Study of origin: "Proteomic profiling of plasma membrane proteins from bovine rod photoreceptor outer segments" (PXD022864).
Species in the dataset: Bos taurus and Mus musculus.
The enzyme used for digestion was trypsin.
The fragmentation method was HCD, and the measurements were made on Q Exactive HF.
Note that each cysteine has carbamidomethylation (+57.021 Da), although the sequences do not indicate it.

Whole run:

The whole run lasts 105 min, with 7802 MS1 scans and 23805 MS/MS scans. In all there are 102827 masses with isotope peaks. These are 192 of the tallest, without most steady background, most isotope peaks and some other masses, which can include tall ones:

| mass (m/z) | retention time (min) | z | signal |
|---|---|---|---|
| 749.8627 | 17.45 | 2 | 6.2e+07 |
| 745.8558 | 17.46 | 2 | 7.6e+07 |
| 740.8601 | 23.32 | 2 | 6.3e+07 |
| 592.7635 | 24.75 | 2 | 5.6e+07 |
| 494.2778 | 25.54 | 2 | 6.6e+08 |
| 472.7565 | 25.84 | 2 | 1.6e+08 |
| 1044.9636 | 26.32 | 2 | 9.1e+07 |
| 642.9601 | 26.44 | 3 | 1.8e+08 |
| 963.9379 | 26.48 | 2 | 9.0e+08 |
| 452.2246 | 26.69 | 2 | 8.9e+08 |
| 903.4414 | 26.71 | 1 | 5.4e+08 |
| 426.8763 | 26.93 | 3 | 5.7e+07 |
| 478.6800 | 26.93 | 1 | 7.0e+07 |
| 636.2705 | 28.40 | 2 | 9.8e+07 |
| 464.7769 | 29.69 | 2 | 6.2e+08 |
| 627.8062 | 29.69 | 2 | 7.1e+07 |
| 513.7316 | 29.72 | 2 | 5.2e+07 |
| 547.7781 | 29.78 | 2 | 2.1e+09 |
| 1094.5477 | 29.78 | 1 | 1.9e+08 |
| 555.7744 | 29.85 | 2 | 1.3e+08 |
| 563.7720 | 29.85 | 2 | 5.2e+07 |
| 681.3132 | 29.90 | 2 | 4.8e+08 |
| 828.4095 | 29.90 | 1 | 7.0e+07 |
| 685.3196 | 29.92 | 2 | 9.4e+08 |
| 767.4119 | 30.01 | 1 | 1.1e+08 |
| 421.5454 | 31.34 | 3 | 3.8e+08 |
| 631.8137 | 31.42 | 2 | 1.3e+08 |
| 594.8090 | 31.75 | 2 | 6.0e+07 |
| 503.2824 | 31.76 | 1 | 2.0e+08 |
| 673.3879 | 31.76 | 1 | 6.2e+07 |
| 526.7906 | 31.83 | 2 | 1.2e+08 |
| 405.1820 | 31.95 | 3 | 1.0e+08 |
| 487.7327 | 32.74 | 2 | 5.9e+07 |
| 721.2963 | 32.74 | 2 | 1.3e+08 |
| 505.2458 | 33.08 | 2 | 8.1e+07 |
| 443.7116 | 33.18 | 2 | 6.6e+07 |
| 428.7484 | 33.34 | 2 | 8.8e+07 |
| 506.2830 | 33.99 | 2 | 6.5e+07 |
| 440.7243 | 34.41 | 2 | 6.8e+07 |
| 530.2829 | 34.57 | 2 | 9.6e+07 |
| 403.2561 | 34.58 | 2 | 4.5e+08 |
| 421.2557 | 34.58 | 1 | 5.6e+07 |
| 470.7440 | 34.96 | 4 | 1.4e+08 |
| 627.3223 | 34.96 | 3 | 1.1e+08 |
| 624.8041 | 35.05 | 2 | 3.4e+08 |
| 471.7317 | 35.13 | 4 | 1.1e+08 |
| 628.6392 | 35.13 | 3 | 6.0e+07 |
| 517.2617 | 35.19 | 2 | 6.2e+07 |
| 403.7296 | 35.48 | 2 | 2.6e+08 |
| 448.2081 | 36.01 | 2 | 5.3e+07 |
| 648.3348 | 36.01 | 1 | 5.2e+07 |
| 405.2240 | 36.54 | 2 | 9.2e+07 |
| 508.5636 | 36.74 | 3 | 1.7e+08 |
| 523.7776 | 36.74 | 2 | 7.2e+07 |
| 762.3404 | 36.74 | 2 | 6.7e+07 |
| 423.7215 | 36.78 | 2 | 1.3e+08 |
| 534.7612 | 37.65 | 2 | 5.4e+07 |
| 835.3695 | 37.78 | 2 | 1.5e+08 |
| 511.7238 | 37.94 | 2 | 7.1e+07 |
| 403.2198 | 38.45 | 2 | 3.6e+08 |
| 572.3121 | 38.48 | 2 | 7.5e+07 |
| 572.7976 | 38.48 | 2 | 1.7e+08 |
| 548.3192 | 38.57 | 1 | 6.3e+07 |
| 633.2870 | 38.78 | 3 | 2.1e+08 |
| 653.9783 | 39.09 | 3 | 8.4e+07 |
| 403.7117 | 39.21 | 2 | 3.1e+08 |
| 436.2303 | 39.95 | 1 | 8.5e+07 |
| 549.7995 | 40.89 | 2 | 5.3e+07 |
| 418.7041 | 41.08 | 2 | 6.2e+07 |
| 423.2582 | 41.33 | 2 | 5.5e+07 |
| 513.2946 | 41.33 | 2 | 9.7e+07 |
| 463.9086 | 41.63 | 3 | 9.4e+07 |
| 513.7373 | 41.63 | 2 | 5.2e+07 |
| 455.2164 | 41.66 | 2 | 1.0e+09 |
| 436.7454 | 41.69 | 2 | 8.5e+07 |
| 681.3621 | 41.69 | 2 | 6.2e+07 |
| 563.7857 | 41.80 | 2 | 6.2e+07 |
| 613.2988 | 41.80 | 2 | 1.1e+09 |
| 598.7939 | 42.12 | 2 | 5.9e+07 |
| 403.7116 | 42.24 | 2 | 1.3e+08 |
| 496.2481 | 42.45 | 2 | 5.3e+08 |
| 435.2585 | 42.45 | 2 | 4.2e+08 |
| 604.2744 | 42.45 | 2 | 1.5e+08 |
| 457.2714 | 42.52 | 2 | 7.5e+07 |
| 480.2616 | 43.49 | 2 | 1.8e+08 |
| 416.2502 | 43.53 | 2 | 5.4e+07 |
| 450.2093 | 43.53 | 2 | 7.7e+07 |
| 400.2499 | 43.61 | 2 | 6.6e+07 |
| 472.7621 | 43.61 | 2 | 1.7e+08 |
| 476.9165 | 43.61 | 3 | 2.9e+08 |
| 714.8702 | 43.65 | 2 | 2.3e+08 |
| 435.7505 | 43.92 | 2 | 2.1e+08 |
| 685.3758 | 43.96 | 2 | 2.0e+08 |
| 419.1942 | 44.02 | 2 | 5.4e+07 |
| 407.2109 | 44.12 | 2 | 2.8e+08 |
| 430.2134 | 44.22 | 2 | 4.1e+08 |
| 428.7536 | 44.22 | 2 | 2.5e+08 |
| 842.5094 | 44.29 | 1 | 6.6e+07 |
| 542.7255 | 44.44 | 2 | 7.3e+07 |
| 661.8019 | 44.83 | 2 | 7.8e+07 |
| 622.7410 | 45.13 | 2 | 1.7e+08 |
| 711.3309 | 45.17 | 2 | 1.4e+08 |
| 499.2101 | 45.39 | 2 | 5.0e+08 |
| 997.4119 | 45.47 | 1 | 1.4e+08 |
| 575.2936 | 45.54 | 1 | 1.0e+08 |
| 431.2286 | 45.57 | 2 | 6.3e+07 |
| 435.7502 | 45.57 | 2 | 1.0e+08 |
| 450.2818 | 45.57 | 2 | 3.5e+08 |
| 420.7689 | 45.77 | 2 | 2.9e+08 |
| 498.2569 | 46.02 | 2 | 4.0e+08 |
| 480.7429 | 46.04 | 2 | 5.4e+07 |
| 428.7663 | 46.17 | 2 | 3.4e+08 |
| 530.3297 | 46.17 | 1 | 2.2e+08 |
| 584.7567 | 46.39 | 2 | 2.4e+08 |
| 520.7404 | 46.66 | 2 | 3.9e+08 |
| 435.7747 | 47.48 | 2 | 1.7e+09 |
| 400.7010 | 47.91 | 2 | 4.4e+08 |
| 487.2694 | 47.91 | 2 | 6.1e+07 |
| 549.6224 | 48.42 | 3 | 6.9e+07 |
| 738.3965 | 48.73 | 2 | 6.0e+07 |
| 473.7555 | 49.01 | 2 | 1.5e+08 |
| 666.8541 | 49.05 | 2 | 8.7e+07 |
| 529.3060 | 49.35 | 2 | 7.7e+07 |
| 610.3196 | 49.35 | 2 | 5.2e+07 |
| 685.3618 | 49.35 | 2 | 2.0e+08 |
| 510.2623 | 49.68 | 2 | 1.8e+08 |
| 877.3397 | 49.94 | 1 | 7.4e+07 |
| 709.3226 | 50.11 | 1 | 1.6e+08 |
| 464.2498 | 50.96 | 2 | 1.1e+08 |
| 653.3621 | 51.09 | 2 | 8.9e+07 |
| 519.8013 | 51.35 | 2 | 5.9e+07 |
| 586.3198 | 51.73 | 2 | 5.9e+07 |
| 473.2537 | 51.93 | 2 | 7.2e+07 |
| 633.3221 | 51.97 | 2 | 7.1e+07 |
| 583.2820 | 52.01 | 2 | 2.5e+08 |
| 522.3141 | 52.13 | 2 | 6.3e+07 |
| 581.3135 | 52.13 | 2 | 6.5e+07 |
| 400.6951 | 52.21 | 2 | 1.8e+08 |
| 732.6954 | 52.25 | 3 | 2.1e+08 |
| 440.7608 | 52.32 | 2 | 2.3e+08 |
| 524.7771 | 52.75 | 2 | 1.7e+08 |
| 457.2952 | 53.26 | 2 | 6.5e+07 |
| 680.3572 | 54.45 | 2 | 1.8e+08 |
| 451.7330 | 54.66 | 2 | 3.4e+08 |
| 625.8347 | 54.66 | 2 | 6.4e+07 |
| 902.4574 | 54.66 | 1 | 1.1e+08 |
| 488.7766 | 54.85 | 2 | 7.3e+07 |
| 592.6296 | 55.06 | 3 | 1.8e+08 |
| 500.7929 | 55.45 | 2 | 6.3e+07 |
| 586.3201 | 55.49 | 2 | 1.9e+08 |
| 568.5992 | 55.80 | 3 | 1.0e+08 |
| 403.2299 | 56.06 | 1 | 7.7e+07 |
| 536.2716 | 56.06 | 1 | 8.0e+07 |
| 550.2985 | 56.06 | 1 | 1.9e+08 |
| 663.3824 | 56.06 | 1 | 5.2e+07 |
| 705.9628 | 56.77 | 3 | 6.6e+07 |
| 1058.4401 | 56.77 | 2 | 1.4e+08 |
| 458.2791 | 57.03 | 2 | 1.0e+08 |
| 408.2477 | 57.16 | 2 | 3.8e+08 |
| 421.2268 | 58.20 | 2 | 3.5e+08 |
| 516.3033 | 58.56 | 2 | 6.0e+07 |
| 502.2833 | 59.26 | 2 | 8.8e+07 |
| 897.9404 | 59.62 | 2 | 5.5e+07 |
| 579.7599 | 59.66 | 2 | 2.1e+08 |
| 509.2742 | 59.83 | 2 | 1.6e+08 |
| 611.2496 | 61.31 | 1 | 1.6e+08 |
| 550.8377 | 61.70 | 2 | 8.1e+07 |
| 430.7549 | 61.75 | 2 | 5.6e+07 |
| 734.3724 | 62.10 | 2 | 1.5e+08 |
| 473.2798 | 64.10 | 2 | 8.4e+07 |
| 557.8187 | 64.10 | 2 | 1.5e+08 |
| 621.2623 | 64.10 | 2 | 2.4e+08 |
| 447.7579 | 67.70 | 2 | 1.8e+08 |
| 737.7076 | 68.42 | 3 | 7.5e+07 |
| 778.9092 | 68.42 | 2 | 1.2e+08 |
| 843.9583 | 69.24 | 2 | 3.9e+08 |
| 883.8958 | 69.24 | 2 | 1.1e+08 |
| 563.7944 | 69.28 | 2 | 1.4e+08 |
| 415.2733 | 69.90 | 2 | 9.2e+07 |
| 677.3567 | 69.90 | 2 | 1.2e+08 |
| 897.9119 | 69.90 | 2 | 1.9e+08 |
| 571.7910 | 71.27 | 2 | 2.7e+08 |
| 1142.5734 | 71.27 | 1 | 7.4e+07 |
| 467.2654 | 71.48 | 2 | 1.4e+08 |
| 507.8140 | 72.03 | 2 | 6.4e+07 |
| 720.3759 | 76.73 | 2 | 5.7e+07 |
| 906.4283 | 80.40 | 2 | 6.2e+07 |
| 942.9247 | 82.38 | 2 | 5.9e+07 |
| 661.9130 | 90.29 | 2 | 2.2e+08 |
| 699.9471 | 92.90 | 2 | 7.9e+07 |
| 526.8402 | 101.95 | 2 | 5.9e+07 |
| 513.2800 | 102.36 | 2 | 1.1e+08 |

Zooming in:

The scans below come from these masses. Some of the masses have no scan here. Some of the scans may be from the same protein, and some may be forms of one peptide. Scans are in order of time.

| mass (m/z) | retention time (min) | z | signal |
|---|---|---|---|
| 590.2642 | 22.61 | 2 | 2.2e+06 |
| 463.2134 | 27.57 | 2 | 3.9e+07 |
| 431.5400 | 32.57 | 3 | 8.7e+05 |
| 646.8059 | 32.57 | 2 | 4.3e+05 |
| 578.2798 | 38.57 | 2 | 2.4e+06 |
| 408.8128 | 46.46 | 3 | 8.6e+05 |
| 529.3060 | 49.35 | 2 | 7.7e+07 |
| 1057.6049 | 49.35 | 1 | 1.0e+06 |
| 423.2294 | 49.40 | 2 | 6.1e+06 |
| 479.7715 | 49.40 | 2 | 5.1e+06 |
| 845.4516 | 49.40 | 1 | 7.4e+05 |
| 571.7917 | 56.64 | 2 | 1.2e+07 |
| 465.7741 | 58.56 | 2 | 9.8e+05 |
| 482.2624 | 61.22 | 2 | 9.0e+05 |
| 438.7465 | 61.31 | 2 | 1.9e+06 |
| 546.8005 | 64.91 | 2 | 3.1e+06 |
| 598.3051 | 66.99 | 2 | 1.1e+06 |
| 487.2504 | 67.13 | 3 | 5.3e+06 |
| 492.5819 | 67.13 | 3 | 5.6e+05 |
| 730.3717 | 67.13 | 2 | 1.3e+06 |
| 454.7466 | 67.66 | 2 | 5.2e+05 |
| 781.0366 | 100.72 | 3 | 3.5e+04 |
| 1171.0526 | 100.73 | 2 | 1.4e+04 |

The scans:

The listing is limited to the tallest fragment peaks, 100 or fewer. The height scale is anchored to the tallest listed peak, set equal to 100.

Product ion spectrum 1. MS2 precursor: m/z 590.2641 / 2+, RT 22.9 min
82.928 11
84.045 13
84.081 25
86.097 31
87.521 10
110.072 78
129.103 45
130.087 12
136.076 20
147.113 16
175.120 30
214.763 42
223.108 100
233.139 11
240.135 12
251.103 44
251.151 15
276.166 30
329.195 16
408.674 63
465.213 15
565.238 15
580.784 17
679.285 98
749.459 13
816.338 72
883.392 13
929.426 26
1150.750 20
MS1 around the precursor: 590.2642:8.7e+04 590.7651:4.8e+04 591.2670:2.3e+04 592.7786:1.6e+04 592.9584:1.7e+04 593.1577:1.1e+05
Interpreted peaks:
84.045 imm(E-H2O)
86.097 imm(L/I)
110.072 imm(H)
136.076 imm(Y)
175.120 y1
223.108 a2
251.103 b2
251.151 internal LH
276.166 y2
408.674 y6^2
465.213 y7^2
565.238 y4
679.285 y5
816.338 y6
929.426 y7
Ranking:
- SYLHNCETR (0.99)
Protein: Rod cGMP-specific 3',5'-cyclic phosphodiesterase subunit beta (Pde6b, P23440) (or a close relative)

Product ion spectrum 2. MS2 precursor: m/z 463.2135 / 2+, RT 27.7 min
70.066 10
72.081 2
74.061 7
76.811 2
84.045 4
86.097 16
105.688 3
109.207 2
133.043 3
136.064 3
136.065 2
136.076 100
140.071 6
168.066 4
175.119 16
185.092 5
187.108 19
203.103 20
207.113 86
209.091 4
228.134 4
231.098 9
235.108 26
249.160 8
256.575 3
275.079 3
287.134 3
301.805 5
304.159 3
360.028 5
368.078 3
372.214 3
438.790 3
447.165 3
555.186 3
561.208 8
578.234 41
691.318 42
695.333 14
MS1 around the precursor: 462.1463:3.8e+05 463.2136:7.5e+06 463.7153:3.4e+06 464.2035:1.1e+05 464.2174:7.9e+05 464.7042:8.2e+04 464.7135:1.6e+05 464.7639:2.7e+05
Interpreted peaks:
84.045 imm(E-H2O)
86.097 imm(L/I)
133.043 imm(C(cam))
136.076 imm(Y)
175.119 y1
207.113 a2
228.134 internal LN
235.108 b2
275.079 internal NC
287.134 y2-NH3
304.159 y2
447.165 y3-NH3
561.208 y4-NH3
578.234 y4
691.318 y5
Ranking:
- AYLNCER (0.95)
Protein: Rod cGMP-specific 3',5'-cyclic phosphodiesterase subunit beta (Pde6b, P23440)

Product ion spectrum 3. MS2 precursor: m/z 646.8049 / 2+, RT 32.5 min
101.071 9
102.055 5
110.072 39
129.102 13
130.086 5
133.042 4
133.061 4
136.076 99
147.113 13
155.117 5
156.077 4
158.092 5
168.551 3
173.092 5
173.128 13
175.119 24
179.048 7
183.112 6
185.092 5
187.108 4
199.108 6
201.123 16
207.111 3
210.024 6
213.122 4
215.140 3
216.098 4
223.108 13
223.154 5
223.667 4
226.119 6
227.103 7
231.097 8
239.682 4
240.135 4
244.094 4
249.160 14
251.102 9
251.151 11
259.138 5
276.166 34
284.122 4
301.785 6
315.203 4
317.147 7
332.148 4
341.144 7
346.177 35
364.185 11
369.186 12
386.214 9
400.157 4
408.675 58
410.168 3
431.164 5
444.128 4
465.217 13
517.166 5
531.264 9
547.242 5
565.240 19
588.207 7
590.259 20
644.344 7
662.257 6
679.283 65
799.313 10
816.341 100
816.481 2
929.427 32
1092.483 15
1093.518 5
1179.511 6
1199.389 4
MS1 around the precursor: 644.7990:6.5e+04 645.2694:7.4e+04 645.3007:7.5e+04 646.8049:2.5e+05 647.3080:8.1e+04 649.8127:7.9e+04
Against scan 1, the neutral mass is about 113.08 Da heavier. The peaks in common include that scan's y1, y2, y4, y5, y6, y6^2, y7 and y7^2. Moved by the same mass: scan 1's b2 to 364.185 (b3 here).
Interpreted peaks:
102.055 imm(E)
110.072 imm(H)
133.042 imm(C(cam))
136.076 imm(Y)
158.092 y1-NH3
173.128 a2
175.119 y1
183.112 b2-H2O
201.123 b2
223.108 internal SY-CO
223.154 internal LH-CO
231.097 internal ET
251.102 internal SY
251.151 internal LH
259.138 y2-NH3
276.166 y2
346.177 b3-H2O
364.185 b3
400.157 y6-NH3^2
408.675 y6^2
465.217 y7^2
565.240 y4
590.259 y9^2
662.257 y5-NH3
679.283 y5
799.313 y6-NH3
816.341 y6
929.427 y7
1092.483 y8
1179.511 y9
Ranking:
- LSYLHNCETR (0.99)
Protein: Rod cGMP-specific 3',5'-cyclic phosphodiesterase subunit beta (Pde6b, P23440) (or a close relative)

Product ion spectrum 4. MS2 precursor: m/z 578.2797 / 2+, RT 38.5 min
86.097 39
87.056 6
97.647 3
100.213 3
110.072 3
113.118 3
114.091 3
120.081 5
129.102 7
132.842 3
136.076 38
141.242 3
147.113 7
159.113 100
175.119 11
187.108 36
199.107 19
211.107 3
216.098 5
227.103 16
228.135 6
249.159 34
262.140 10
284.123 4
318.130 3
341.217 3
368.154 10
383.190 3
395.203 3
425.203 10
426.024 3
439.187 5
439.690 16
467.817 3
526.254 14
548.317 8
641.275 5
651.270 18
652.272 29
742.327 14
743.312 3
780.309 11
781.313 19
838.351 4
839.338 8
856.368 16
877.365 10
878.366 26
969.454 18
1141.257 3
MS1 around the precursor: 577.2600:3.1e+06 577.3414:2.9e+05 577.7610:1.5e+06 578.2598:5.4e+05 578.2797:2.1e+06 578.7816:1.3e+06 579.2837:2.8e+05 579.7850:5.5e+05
Interpreted peaks:
86.097 imm(L/I)
87.056 imm(N)
129.102 y1-H2O
136.076 imm(Y)
147.113 y1
159.113 a2
187.108 b2
216.098 internal NT
228.135 internal LN
262.140 y2
318.130 internal TDT
425.203 y3
526.254 y4
641.275 y5
742.327 y6
838.351 y7-H2O
839.338 y7-NH3
856.368 y7
969.454 y8
Ranking:
- SVLNTDTYDK (0.99)
Protein: Rod cGMP-specific 3',5'-cyclic phosphodiesterase subunit beta (Pde6b, P23440)

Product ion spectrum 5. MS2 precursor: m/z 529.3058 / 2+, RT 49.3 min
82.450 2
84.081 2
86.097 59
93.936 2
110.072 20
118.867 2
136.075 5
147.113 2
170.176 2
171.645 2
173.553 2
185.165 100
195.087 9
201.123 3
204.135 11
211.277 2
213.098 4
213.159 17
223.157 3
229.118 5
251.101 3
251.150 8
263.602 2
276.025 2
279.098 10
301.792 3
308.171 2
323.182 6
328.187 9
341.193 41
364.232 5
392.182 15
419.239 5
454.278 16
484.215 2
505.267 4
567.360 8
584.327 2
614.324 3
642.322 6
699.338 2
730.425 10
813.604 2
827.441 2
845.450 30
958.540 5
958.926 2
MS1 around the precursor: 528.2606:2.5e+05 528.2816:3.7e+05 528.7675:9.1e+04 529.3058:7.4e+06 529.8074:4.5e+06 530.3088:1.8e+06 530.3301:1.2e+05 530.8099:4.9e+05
Interpreted peaks:
84.081 imm(K-NH3)
86.097 imm(L/I)
110.072 imm(H)
136.075 imm(Y)
147.113 y1
185.165 a2
195.087 internal HG
201.123 internal ID-CO
204.135 y2
213.159 b2
223.157 internal LH-CO
229.118 internal ID
251.101 internal DY-CO
251.150 internal LH
279.098 internal DY
308.171 internal LHG
323.182 y3-H2O
328.187 b3
341.193 y3
364.232 internal ILH
392.182 internal IDY
454.278 y4
505.267 internal IDYI
567.360 y5
730.425 y6
827.441 y7-H2O
845.450 y7
958.540 y8
Ranking:
- VIDYILHGK (0.99)
Protein: Rod cGMP-specific 3',5'-cyclic phosphodiesterase subunit beta (Pde6b, P23440) (or a close relative)

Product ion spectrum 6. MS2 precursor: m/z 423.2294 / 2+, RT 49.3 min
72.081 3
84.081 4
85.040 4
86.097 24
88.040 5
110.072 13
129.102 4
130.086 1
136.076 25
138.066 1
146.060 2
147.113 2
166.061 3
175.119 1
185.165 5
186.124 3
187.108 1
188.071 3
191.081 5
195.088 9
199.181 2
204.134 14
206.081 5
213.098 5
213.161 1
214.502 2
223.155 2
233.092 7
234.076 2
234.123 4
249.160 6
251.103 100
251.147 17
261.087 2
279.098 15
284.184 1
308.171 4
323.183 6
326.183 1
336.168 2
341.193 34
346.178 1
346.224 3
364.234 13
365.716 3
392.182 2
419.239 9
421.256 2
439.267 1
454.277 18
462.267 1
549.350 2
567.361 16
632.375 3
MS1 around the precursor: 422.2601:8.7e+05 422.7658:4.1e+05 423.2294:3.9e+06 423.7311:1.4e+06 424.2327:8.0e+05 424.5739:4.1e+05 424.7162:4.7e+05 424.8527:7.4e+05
Relative to scan 5, the neutral mass is about 212.15 Da lighter. The peaks in common include scan 5's y1, y2, y3, y4 and y5.
Interpreted peaks:
84.081 imm(K-NH3)
86.097 imm(L/I)
88.040 a1
110.072 imm(H)
129.102 y1-H2O
130.086 y1-NH3
136.076 imm(Y)
147.113 y1
186.124 y2-H2O
187.108 y2-NH3
195.088 internal HG
204.134 y2
251.103 a2
261.087 b2-H2O
279.098 b2
284.184 y5^2
308.171 internal LHG
323.183 y3-H2O
341.193 y3
364.234 internal ILH
365.716 y6^2
392.182 b3
421.256 internal ILHG
454.277 y4
567.361 y5
Ranking:
- DYILHGK (0.99)
Protein: Rod cGMP-specific 3',5'-cyclic phosphodiesterase subunit beta (Pde6b, P23440) (or a close relative)

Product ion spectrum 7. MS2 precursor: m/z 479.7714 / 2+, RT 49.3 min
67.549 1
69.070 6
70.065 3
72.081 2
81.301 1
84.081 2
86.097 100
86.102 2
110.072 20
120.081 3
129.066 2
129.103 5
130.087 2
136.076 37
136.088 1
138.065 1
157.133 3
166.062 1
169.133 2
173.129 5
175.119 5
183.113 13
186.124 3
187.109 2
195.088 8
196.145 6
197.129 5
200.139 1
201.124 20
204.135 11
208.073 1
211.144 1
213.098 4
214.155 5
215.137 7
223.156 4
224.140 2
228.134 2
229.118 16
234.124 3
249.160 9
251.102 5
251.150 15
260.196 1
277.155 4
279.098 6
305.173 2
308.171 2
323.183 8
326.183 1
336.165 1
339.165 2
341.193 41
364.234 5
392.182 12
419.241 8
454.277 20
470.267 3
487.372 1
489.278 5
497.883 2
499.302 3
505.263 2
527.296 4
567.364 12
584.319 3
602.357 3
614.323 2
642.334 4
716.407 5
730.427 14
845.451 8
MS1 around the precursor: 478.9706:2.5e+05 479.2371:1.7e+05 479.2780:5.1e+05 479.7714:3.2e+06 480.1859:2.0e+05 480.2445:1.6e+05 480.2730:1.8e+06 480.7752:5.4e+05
Relative to scan 5, this peptide measures about 99.07 Da lighter. Shared peaks include that scan's y2, y3, y4, y5, y6 and y7. Shifted by that mass: scan 5's b3 to 229.118 (b2 here).
Interpreted peaks:
84.081 imm(K-NH3)
86.097 imm(L/I)
110.072 imm(H)
129.103 y1-H2O
130.087 y1-NH3
136.076 imm(Y)
186.124 y2-H2O
187.109 y2-NH3
195.088 internal HG
201.124 a2
204.135 y2
223.156 internal LH-CO
229.118 b2
249.160 internal YI-CO
251.102 internal DY-CO
251.150 internal LH
277.155 internal YI
279.098 internal DY
308.171 internal LHG
323.183 y3-H2O
341.193 y3
364.234 internal ILH
392.182 b3
454.277 y4
505.263 b4
527.296 internal YILH
567.364 y5
730.427 y6
845.451 y7
Ranking:
- IDYILHGK (0.99)
Protein: Rod cGMP-specific 3',5'-cyclic phosphodiesterase subunit beta (Pde6b, P23440) (or a close relative)

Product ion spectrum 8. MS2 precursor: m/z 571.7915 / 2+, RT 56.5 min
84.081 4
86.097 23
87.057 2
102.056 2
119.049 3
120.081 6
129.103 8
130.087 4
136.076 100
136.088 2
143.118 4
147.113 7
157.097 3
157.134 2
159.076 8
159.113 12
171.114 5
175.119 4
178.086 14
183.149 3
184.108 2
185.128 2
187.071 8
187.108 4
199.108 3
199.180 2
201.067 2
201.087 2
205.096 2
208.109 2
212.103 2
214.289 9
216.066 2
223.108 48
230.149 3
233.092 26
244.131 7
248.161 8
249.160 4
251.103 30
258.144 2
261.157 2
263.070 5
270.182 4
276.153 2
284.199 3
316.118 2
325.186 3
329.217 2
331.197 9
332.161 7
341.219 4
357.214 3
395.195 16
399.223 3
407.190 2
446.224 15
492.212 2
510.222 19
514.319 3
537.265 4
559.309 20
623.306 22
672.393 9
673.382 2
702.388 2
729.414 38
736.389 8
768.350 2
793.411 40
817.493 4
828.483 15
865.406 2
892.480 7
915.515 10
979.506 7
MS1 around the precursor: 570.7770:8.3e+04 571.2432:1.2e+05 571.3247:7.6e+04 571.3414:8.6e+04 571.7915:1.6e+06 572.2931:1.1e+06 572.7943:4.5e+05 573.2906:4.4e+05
Interpreted peaks:
84.081 imm(K-NH3)
86.097 imm(L/I)
129.103 y1-H2O
130.087 y1-NH3
136.076 imm(Y)
143.118 internal GL-CO
147.113 y1
157.097 internal VG
159.113 internal SV-CO
171.114 internal GL
187.108 internal SV
223.108 a2
230.149 y2-H2O
233.092 b2-H2O
244.131 internal SVG
248.161 y2
251.103 b2
263.070 internal DM(+15.99)
270.182 internal VGL
284.199 internal GLL
331.197 y3-CH4SO
332.161 b3-H2O
357.214 internal SVGL
395.195 y3
399.223 internal GLLD
407.190 b4
446.224 y4-CH4SO
492.212 y4-H2O
510.222 y4
559.309 y5-CH4SO
623.306 y5
672.393 y6-CH4SO
729.414 y7-CH4SO
736.389 y6
793.411 y7
828.483 y8-CH4SO
892.480 y8
915.515 y9-CH4SO
979.506 y9
Ranking:
- YSVGLLDM(+15.99)TK (0.99)
Protein: Rod cGMP-specific 3',5'-cyclic phosphodiesterase subunit beta (Pde6b, P23440) (or a close relative)

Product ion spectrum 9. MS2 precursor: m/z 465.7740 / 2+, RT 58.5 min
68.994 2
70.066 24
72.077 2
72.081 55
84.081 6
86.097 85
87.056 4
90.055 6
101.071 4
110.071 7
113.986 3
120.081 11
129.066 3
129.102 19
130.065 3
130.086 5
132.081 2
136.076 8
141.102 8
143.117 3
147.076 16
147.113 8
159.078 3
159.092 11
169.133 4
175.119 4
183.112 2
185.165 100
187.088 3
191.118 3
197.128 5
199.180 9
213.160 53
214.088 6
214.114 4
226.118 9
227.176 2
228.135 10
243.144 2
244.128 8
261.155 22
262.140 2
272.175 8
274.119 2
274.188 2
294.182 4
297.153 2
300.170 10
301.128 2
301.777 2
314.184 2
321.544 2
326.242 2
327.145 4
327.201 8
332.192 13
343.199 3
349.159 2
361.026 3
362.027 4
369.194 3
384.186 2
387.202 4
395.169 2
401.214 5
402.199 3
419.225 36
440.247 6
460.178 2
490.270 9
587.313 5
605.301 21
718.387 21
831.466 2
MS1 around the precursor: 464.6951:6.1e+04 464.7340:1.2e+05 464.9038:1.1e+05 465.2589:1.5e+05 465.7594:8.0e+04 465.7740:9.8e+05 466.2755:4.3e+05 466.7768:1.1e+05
Interpreted peaks:
72.081 imm(V)
84.081 imm(K-NH3)
86.097 imm(L/I)
87.056 imm(N)
129.102 y1-H2O
130.086 y1-NH3
147.113 y1
159.078 internal SA
159.092 imm(W)
185.165 a2
199.180 internal LL-CO
213.160 b2
227.176 internal LL
243.144 y2-H2O
244.128 y2-NH3
261.155 y2
272.175 internal LW-CO
274.119 internal WS
300.170 internal LW
314.184 y3-H2O
326.242 b3
332.192 y3
369.194 internal LWS-H2O
387.202 internal LWS
401.214 y4-H2O
402.199 y4-NH3
419.225 y4
605.301 y5
718.387 y6
831.466 y7
Ranking:
- VLLWSANK (0.99)
Protein: Rod cGMP-specific 3',5'-cyclic phosphodiesterase subunit beta (Pde6b, P23440)

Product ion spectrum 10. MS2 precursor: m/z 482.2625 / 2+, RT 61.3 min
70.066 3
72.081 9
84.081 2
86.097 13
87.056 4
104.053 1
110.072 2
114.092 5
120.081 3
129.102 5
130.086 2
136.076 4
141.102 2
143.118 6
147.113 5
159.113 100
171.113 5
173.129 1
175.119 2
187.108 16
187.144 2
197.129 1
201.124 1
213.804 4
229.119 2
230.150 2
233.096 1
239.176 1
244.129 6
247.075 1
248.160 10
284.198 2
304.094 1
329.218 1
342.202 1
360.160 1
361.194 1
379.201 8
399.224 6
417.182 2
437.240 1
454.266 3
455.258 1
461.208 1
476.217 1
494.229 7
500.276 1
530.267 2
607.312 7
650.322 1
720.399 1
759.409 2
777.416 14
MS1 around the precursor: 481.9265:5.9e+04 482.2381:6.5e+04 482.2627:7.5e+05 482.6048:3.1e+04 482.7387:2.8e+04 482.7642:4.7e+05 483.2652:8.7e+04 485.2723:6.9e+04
Interpreted peaks:
72.081 imm(V)
84.081 imm(K-NH3)
86.097 imm(L/I)
104.053 imm(M)
129.102 y1-H2O
130.086 y1-NH3
143.118 internal GL-CO
147.113 y1
159.113 a2
171.113 internal GL
187.108 b2
201.124 internal LD-CO
229.119 internal LD
230.150 y2-H2O
233.096 internal MT
244.129 b3
247.075 internal DM
248.160 y2
284.198 internal GLL
342.202 internal LLD
360.160 internal LDM
361.194 y3-H2O
379.201 y3
399.224 internal GLLD
461.208 internal LDMT
476.217 y4-H2O
494.229 y4
607.312 y5
720.399 y6
759.409 y7-H2O
777.416 y7
Ranking:
- SVGLLDMTK (0.99)
Protein: Rod cGMP-specific 3',5'-cyclic phosphodiesterase subunit beta (Pde6b, P23440) (or a close relative)

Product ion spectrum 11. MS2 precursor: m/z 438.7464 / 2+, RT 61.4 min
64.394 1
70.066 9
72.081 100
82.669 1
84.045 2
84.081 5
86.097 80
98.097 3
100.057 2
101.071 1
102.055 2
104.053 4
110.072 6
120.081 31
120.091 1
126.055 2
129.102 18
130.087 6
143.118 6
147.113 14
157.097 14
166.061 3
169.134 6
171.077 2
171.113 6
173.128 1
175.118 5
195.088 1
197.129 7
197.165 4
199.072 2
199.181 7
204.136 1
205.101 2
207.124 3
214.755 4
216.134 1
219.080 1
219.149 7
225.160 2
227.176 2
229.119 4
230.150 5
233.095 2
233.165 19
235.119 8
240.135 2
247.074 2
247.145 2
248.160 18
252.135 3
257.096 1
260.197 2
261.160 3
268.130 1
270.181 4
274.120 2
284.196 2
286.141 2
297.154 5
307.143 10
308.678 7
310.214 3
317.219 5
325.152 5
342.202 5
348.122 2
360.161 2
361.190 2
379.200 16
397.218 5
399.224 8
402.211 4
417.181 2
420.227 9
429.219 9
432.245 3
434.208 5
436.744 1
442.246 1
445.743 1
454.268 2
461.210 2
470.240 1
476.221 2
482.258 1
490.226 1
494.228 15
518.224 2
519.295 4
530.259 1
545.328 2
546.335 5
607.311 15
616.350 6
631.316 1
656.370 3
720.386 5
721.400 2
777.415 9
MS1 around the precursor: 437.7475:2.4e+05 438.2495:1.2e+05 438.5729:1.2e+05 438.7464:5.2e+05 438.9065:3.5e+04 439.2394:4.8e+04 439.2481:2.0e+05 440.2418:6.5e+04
Compared with scan 10, the neutral mass is about 87.03 Da lighter. Recurring here: that scan's y1, y2, y3, y4, y5 and y7. Moved by the same mass: that scan's b3 to 157.097 (b2 here).
Interpreted peaks:
72.081 imm(V)
84.081 imm(K-NH3)
86.097 imm(L/I)
104.053 imm(M)
129.102 a2
130.087 y1-NH3
143.118 internal GL-CO
147.113 y1
157.097 b2
171.113 internal GL
199.181 internal LL-CO
205.101 internal MT-CO
219.080 internal DM-CO
227.176 internal LL
229.119 internal LD
230.150 y2-H2O
233.095 internal MT
247.074 internal DM
248.160 y2
270.181 b3
284.196 internal GLL
342.202 internal LLD
348.122 internal DMT
360.161 internal LDM
361.190 y3-H2O
379.200 y3
399.224 internal GLLD
461.210 internal LDMT
476.221 y4-H2O
494.228 y4
607.311 y5
777.415 y7
Ranking:
- VGLLDMTK (0.99)
Protein: Rod cGMP-specific 3',5'-cyclic phosphodiesterase subunit beta (Pde6b, P23440) (or a close relative)

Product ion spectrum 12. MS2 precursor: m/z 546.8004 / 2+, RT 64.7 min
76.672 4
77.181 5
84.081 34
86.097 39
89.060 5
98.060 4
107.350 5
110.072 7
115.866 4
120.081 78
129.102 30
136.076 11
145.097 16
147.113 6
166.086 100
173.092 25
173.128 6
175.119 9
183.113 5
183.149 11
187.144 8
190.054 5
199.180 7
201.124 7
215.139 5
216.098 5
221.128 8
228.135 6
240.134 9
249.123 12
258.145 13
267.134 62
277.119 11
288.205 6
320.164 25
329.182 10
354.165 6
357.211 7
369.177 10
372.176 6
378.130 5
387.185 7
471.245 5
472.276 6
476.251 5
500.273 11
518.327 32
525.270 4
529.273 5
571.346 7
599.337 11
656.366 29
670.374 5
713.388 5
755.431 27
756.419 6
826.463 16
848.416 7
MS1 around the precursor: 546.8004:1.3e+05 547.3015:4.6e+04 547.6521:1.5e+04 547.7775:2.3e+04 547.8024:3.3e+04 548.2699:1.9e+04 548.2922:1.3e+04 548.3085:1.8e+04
Interpreted peaks:
84.081 imm(K-NH3)
86.097 imm(L/I)
120.081 imm(F)
145.097 internal AT-CO
166.086 y1
173.092 internal AT
228.135 internal GVA
240.134 b2-H2O
249.123 y2-H2O
258.145 b2
267.134 y2
320.164 y3-H2O
329.182 internal GVAT
354.165 internal EEI-H2O
369.177 b3-H2O
372.176 internal EEI
387.185 b3
471.245 internal EEIV
472.276 a4
476.251 y5-H2O
500.273 b4
571.346 a5
599.337 b5
656.366 b6
755.431 b7
826.463 b8
Ranking:
- KEEIVGVATF (0.99)
Protein: Rod cGMP-specific 3',5'-cyclic phosphodiesterase subunit beta (Pde6b, P23440) (or a close relative)

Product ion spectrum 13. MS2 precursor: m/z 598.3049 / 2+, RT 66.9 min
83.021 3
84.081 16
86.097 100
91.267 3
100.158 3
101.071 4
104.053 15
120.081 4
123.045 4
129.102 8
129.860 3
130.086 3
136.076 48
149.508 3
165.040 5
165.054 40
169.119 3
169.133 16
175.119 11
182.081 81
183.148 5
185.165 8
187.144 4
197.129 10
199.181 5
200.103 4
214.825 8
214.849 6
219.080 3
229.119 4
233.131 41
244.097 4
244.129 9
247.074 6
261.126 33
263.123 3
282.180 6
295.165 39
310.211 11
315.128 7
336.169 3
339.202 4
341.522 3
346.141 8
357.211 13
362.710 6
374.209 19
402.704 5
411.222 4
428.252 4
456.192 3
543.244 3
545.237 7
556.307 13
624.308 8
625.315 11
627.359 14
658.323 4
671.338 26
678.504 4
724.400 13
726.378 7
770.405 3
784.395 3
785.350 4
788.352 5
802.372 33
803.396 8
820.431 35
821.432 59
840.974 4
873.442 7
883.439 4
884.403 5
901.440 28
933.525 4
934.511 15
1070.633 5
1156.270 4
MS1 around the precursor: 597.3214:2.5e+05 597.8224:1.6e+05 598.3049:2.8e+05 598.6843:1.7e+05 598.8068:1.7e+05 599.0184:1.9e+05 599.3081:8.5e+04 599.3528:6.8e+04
Interpreted peaks:
84.081 imm(K-NH3)
86.097 imm(L/I)
101.071 imm(Q)
104.053 imm(M)
136.076 imm(Y)
182.081 y1
200.103 internal AQ
219.080 internal DM-CO
229.119 internal DI
244.129 b2
247.074 internal DM
295.165 y2
315.128 internal AQD
336.169 b6^2
339.202 b3-H2O
346.141 internal DMV
357.211 b3
411.222 b4-NH3
428.252 b4
556.307 b5
671.338 b6
785.350 b7-NH3
802.372 b7
873.442 a8
883.439 b8-H2O
884.403 b8-NH3
901.440 b8
Ranking:
- KDIAQDMVLY (0.99)
Protein: Rod cGMP-specific 3',5'-cyclic phosphodiesterase subunit beta (Pde6b, P23440)

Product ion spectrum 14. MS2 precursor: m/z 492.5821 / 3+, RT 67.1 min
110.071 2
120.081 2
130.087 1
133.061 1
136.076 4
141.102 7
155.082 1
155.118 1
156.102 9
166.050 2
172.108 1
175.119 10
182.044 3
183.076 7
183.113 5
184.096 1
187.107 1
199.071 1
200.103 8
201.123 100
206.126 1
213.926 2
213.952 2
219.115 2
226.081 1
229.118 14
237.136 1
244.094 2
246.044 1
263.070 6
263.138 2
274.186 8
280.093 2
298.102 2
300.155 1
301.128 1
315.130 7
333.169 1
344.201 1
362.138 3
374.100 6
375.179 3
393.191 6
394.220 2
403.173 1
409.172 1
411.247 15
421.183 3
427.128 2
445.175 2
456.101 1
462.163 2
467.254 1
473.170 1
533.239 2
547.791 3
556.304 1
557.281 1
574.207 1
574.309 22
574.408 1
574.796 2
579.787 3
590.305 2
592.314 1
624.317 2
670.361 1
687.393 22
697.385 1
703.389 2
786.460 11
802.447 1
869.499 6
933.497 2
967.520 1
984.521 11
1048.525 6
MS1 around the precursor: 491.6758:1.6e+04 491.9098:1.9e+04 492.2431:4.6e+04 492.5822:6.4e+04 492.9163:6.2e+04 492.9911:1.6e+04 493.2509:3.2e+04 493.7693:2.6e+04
Interpreted peaks:
110.071 imm(H)
136.076 imm(Y)
172.108 internal AQ-CO
175.119 y1
200.103 internal AQ
201.123 a2
206.126 y3^2
229.118 b2
237.136 internal HV
244.094 internal QD
263.070 internal DM(+15.99)
274.186 y2
300.155 b3
301.128 internal YH
315.130 internal AQD
344.201 y5^2
362.138 internal DM(+15.99)V
394.220 y3-NH3
411.247 y3
462.163 internal AQDM(+15.99)
467.254 y7^2
557.281 y4-NH3
574.309 y4
579.787 y9-H2O^2
592.314 y10-CH4SO^2
624.317 y10^2
670.361 y5-NH3
687.393 y5
786.460 y6
869.499 y7-CH4SO
933.497 y7
984.521 y8-CH4SO
1048.525 y8
Ranking:
- DIAQDM(+15.99)VLYHVR (0.99)
Protein: Rod cGMP-specific 3',5'-cyclic phosphodiesterase subunit beta (Pde6b, P23440)

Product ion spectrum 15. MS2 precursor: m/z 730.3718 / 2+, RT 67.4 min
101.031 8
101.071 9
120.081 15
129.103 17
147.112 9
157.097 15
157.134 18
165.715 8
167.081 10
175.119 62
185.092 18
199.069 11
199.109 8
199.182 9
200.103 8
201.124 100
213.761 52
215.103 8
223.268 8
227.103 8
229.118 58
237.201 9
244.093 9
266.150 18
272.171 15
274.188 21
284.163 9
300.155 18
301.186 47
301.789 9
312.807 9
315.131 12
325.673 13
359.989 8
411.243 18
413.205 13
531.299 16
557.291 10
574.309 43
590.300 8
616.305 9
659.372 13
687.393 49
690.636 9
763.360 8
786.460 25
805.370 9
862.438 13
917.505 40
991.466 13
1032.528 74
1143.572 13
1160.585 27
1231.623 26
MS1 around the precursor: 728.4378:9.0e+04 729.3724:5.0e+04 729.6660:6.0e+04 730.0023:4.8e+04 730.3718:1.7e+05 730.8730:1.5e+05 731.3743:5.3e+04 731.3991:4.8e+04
Relative to scan 14, the neutral mass is about 16.00 Da lighter. Shared peaks include that scan's b2, b3, y1, y2, y3, y4, y5 and y6. Shifted by that mass: that scan's y7 to 917.505, y8 to 1032.528.
Interpreted peaks:
101.071 imm(Q)
175.119 y1
200.103 internal AQ
201.124 a2
229.118 b2
244.093 internal QD
274.188 y2
300.155 b3
315.131 internal AQD
411.243 y3
574.309 y4
687.393 y5
786.460 y6
917.505 y7
1032.528 y8
1160.585 y9
1231.623 y10
Ranking:
- DIAQDMVLYHVR (0.99)
Protein: Rod cGMP-specific 3',5'-cyclic phosphodiesterase subunit beta (Pde6b, P23440)

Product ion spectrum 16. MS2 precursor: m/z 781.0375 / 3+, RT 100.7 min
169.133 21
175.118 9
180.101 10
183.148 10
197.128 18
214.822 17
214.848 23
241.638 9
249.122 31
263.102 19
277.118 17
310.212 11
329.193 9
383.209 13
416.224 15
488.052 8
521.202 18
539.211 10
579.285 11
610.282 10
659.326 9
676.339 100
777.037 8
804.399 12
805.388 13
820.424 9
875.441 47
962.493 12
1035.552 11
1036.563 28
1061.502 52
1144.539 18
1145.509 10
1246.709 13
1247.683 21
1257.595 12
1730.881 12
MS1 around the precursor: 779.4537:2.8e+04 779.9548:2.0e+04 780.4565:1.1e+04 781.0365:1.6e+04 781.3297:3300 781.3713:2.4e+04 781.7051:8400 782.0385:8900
Interpreted peaks:
169.133 internal PV-CO
175.118 y1
197.128 internal PV
249.122 a2
263.102 internal FD
277.118 b2
310.212 internal PVL
329.193 y3
383.209 internal VWP
416.224 y4
521.202 b4-H2O
539.211 b4
579.285 y5
676.339 y6
804.399 y7
875.441 y8
1061.502 y10
1144.539 y11-CH4SO
Ranking:
- EFFDVWPVLM(+15.99)GEAQPYSGPR (0.98)
Protein: Rod cGMP-specific 3',5'-cyclic phosphodiesterase subunit beta (Pde6b, P23440)

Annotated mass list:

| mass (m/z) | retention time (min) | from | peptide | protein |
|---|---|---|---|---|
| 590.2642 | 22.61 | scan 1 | SYLHNCETR | Pde6b (or a close relative) |
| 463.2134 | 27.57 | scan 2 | AYLNCER | Pde6b |
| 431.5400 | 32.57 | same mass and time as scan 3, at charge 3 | LSYLHNCETR | Pde6b (or a close relative) |
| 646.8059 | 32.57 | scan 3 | LSYLHNCETR | Pde6b (or a close relative) |
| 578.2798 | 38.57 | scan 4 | SVLNTDTYDK | Pde6b |
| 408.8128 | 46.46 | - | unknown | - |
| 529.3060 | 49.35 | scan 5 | VIDYILHGK | Pde6b (or a close relative) |
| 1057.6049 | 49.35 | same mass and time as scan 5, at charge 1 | VIDYILHGK | Pde6b (or a close relative) |
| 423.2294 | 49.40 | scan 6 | DYILHGK | Pde6b (or a close relative) |
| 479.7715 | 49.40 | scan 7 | IDYILHGK | Pde6b (or a close relative) |
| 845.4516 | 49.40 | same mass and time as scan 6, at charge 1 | DYILHGK | Pde6b (or a close relative) |
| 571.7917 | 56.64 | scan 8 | YSVGLLDM(+15.99)TK | Pde6b (or a close relative) |
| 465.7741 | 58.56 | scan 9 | VLLWSANK | Pde6b |
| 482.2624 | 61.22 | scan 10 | SVGLLDMTK | Pde6b (or a close relative) |
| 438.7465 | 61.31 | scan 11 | VGLLDMTK | Pde6b (or a close relative) |
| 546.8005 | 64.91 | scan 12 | KEEIVGVATF | Pde6b (or a close relative) |
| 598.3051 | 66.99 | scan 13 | KDIAQDMVLY | Pde6b |
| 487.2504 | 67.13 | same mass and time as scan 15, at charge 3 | DIAQDMVLYHVR | Pde6b |
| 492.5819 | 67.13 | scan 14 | DIAQDM(+15.99)VLYHVR | Pde6b |
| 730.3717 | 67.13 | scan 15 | DIAQDMVLYHVR | Pde6b |
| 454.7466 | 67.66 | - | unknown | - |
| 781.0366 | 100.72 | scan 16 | EFFDVWPVLM(+15.99)GEAQPYSGPR | Pde6b |
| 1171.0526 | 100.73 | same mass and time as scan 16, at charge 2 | EFFDVWPVLM(+15.99)GEAQPYSGPR | Pde6b |

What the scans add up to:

- Scans 1, 2, 3, 4, 5, 6, 7, 8, 9, 10, 11, 12, 13, 14, 15 and 16: 15 peptides of Rod cGMP-specific 3',5'-cyclic phosphodiesterase subunit beta (Pde6b, P23440). These scans cover residues 225-234, 238-245, 266-282, 285-304, 316-324, 392-401, 428-437 and 445-457 of its 856 residues. 9 of the peptides could also come from a close relative.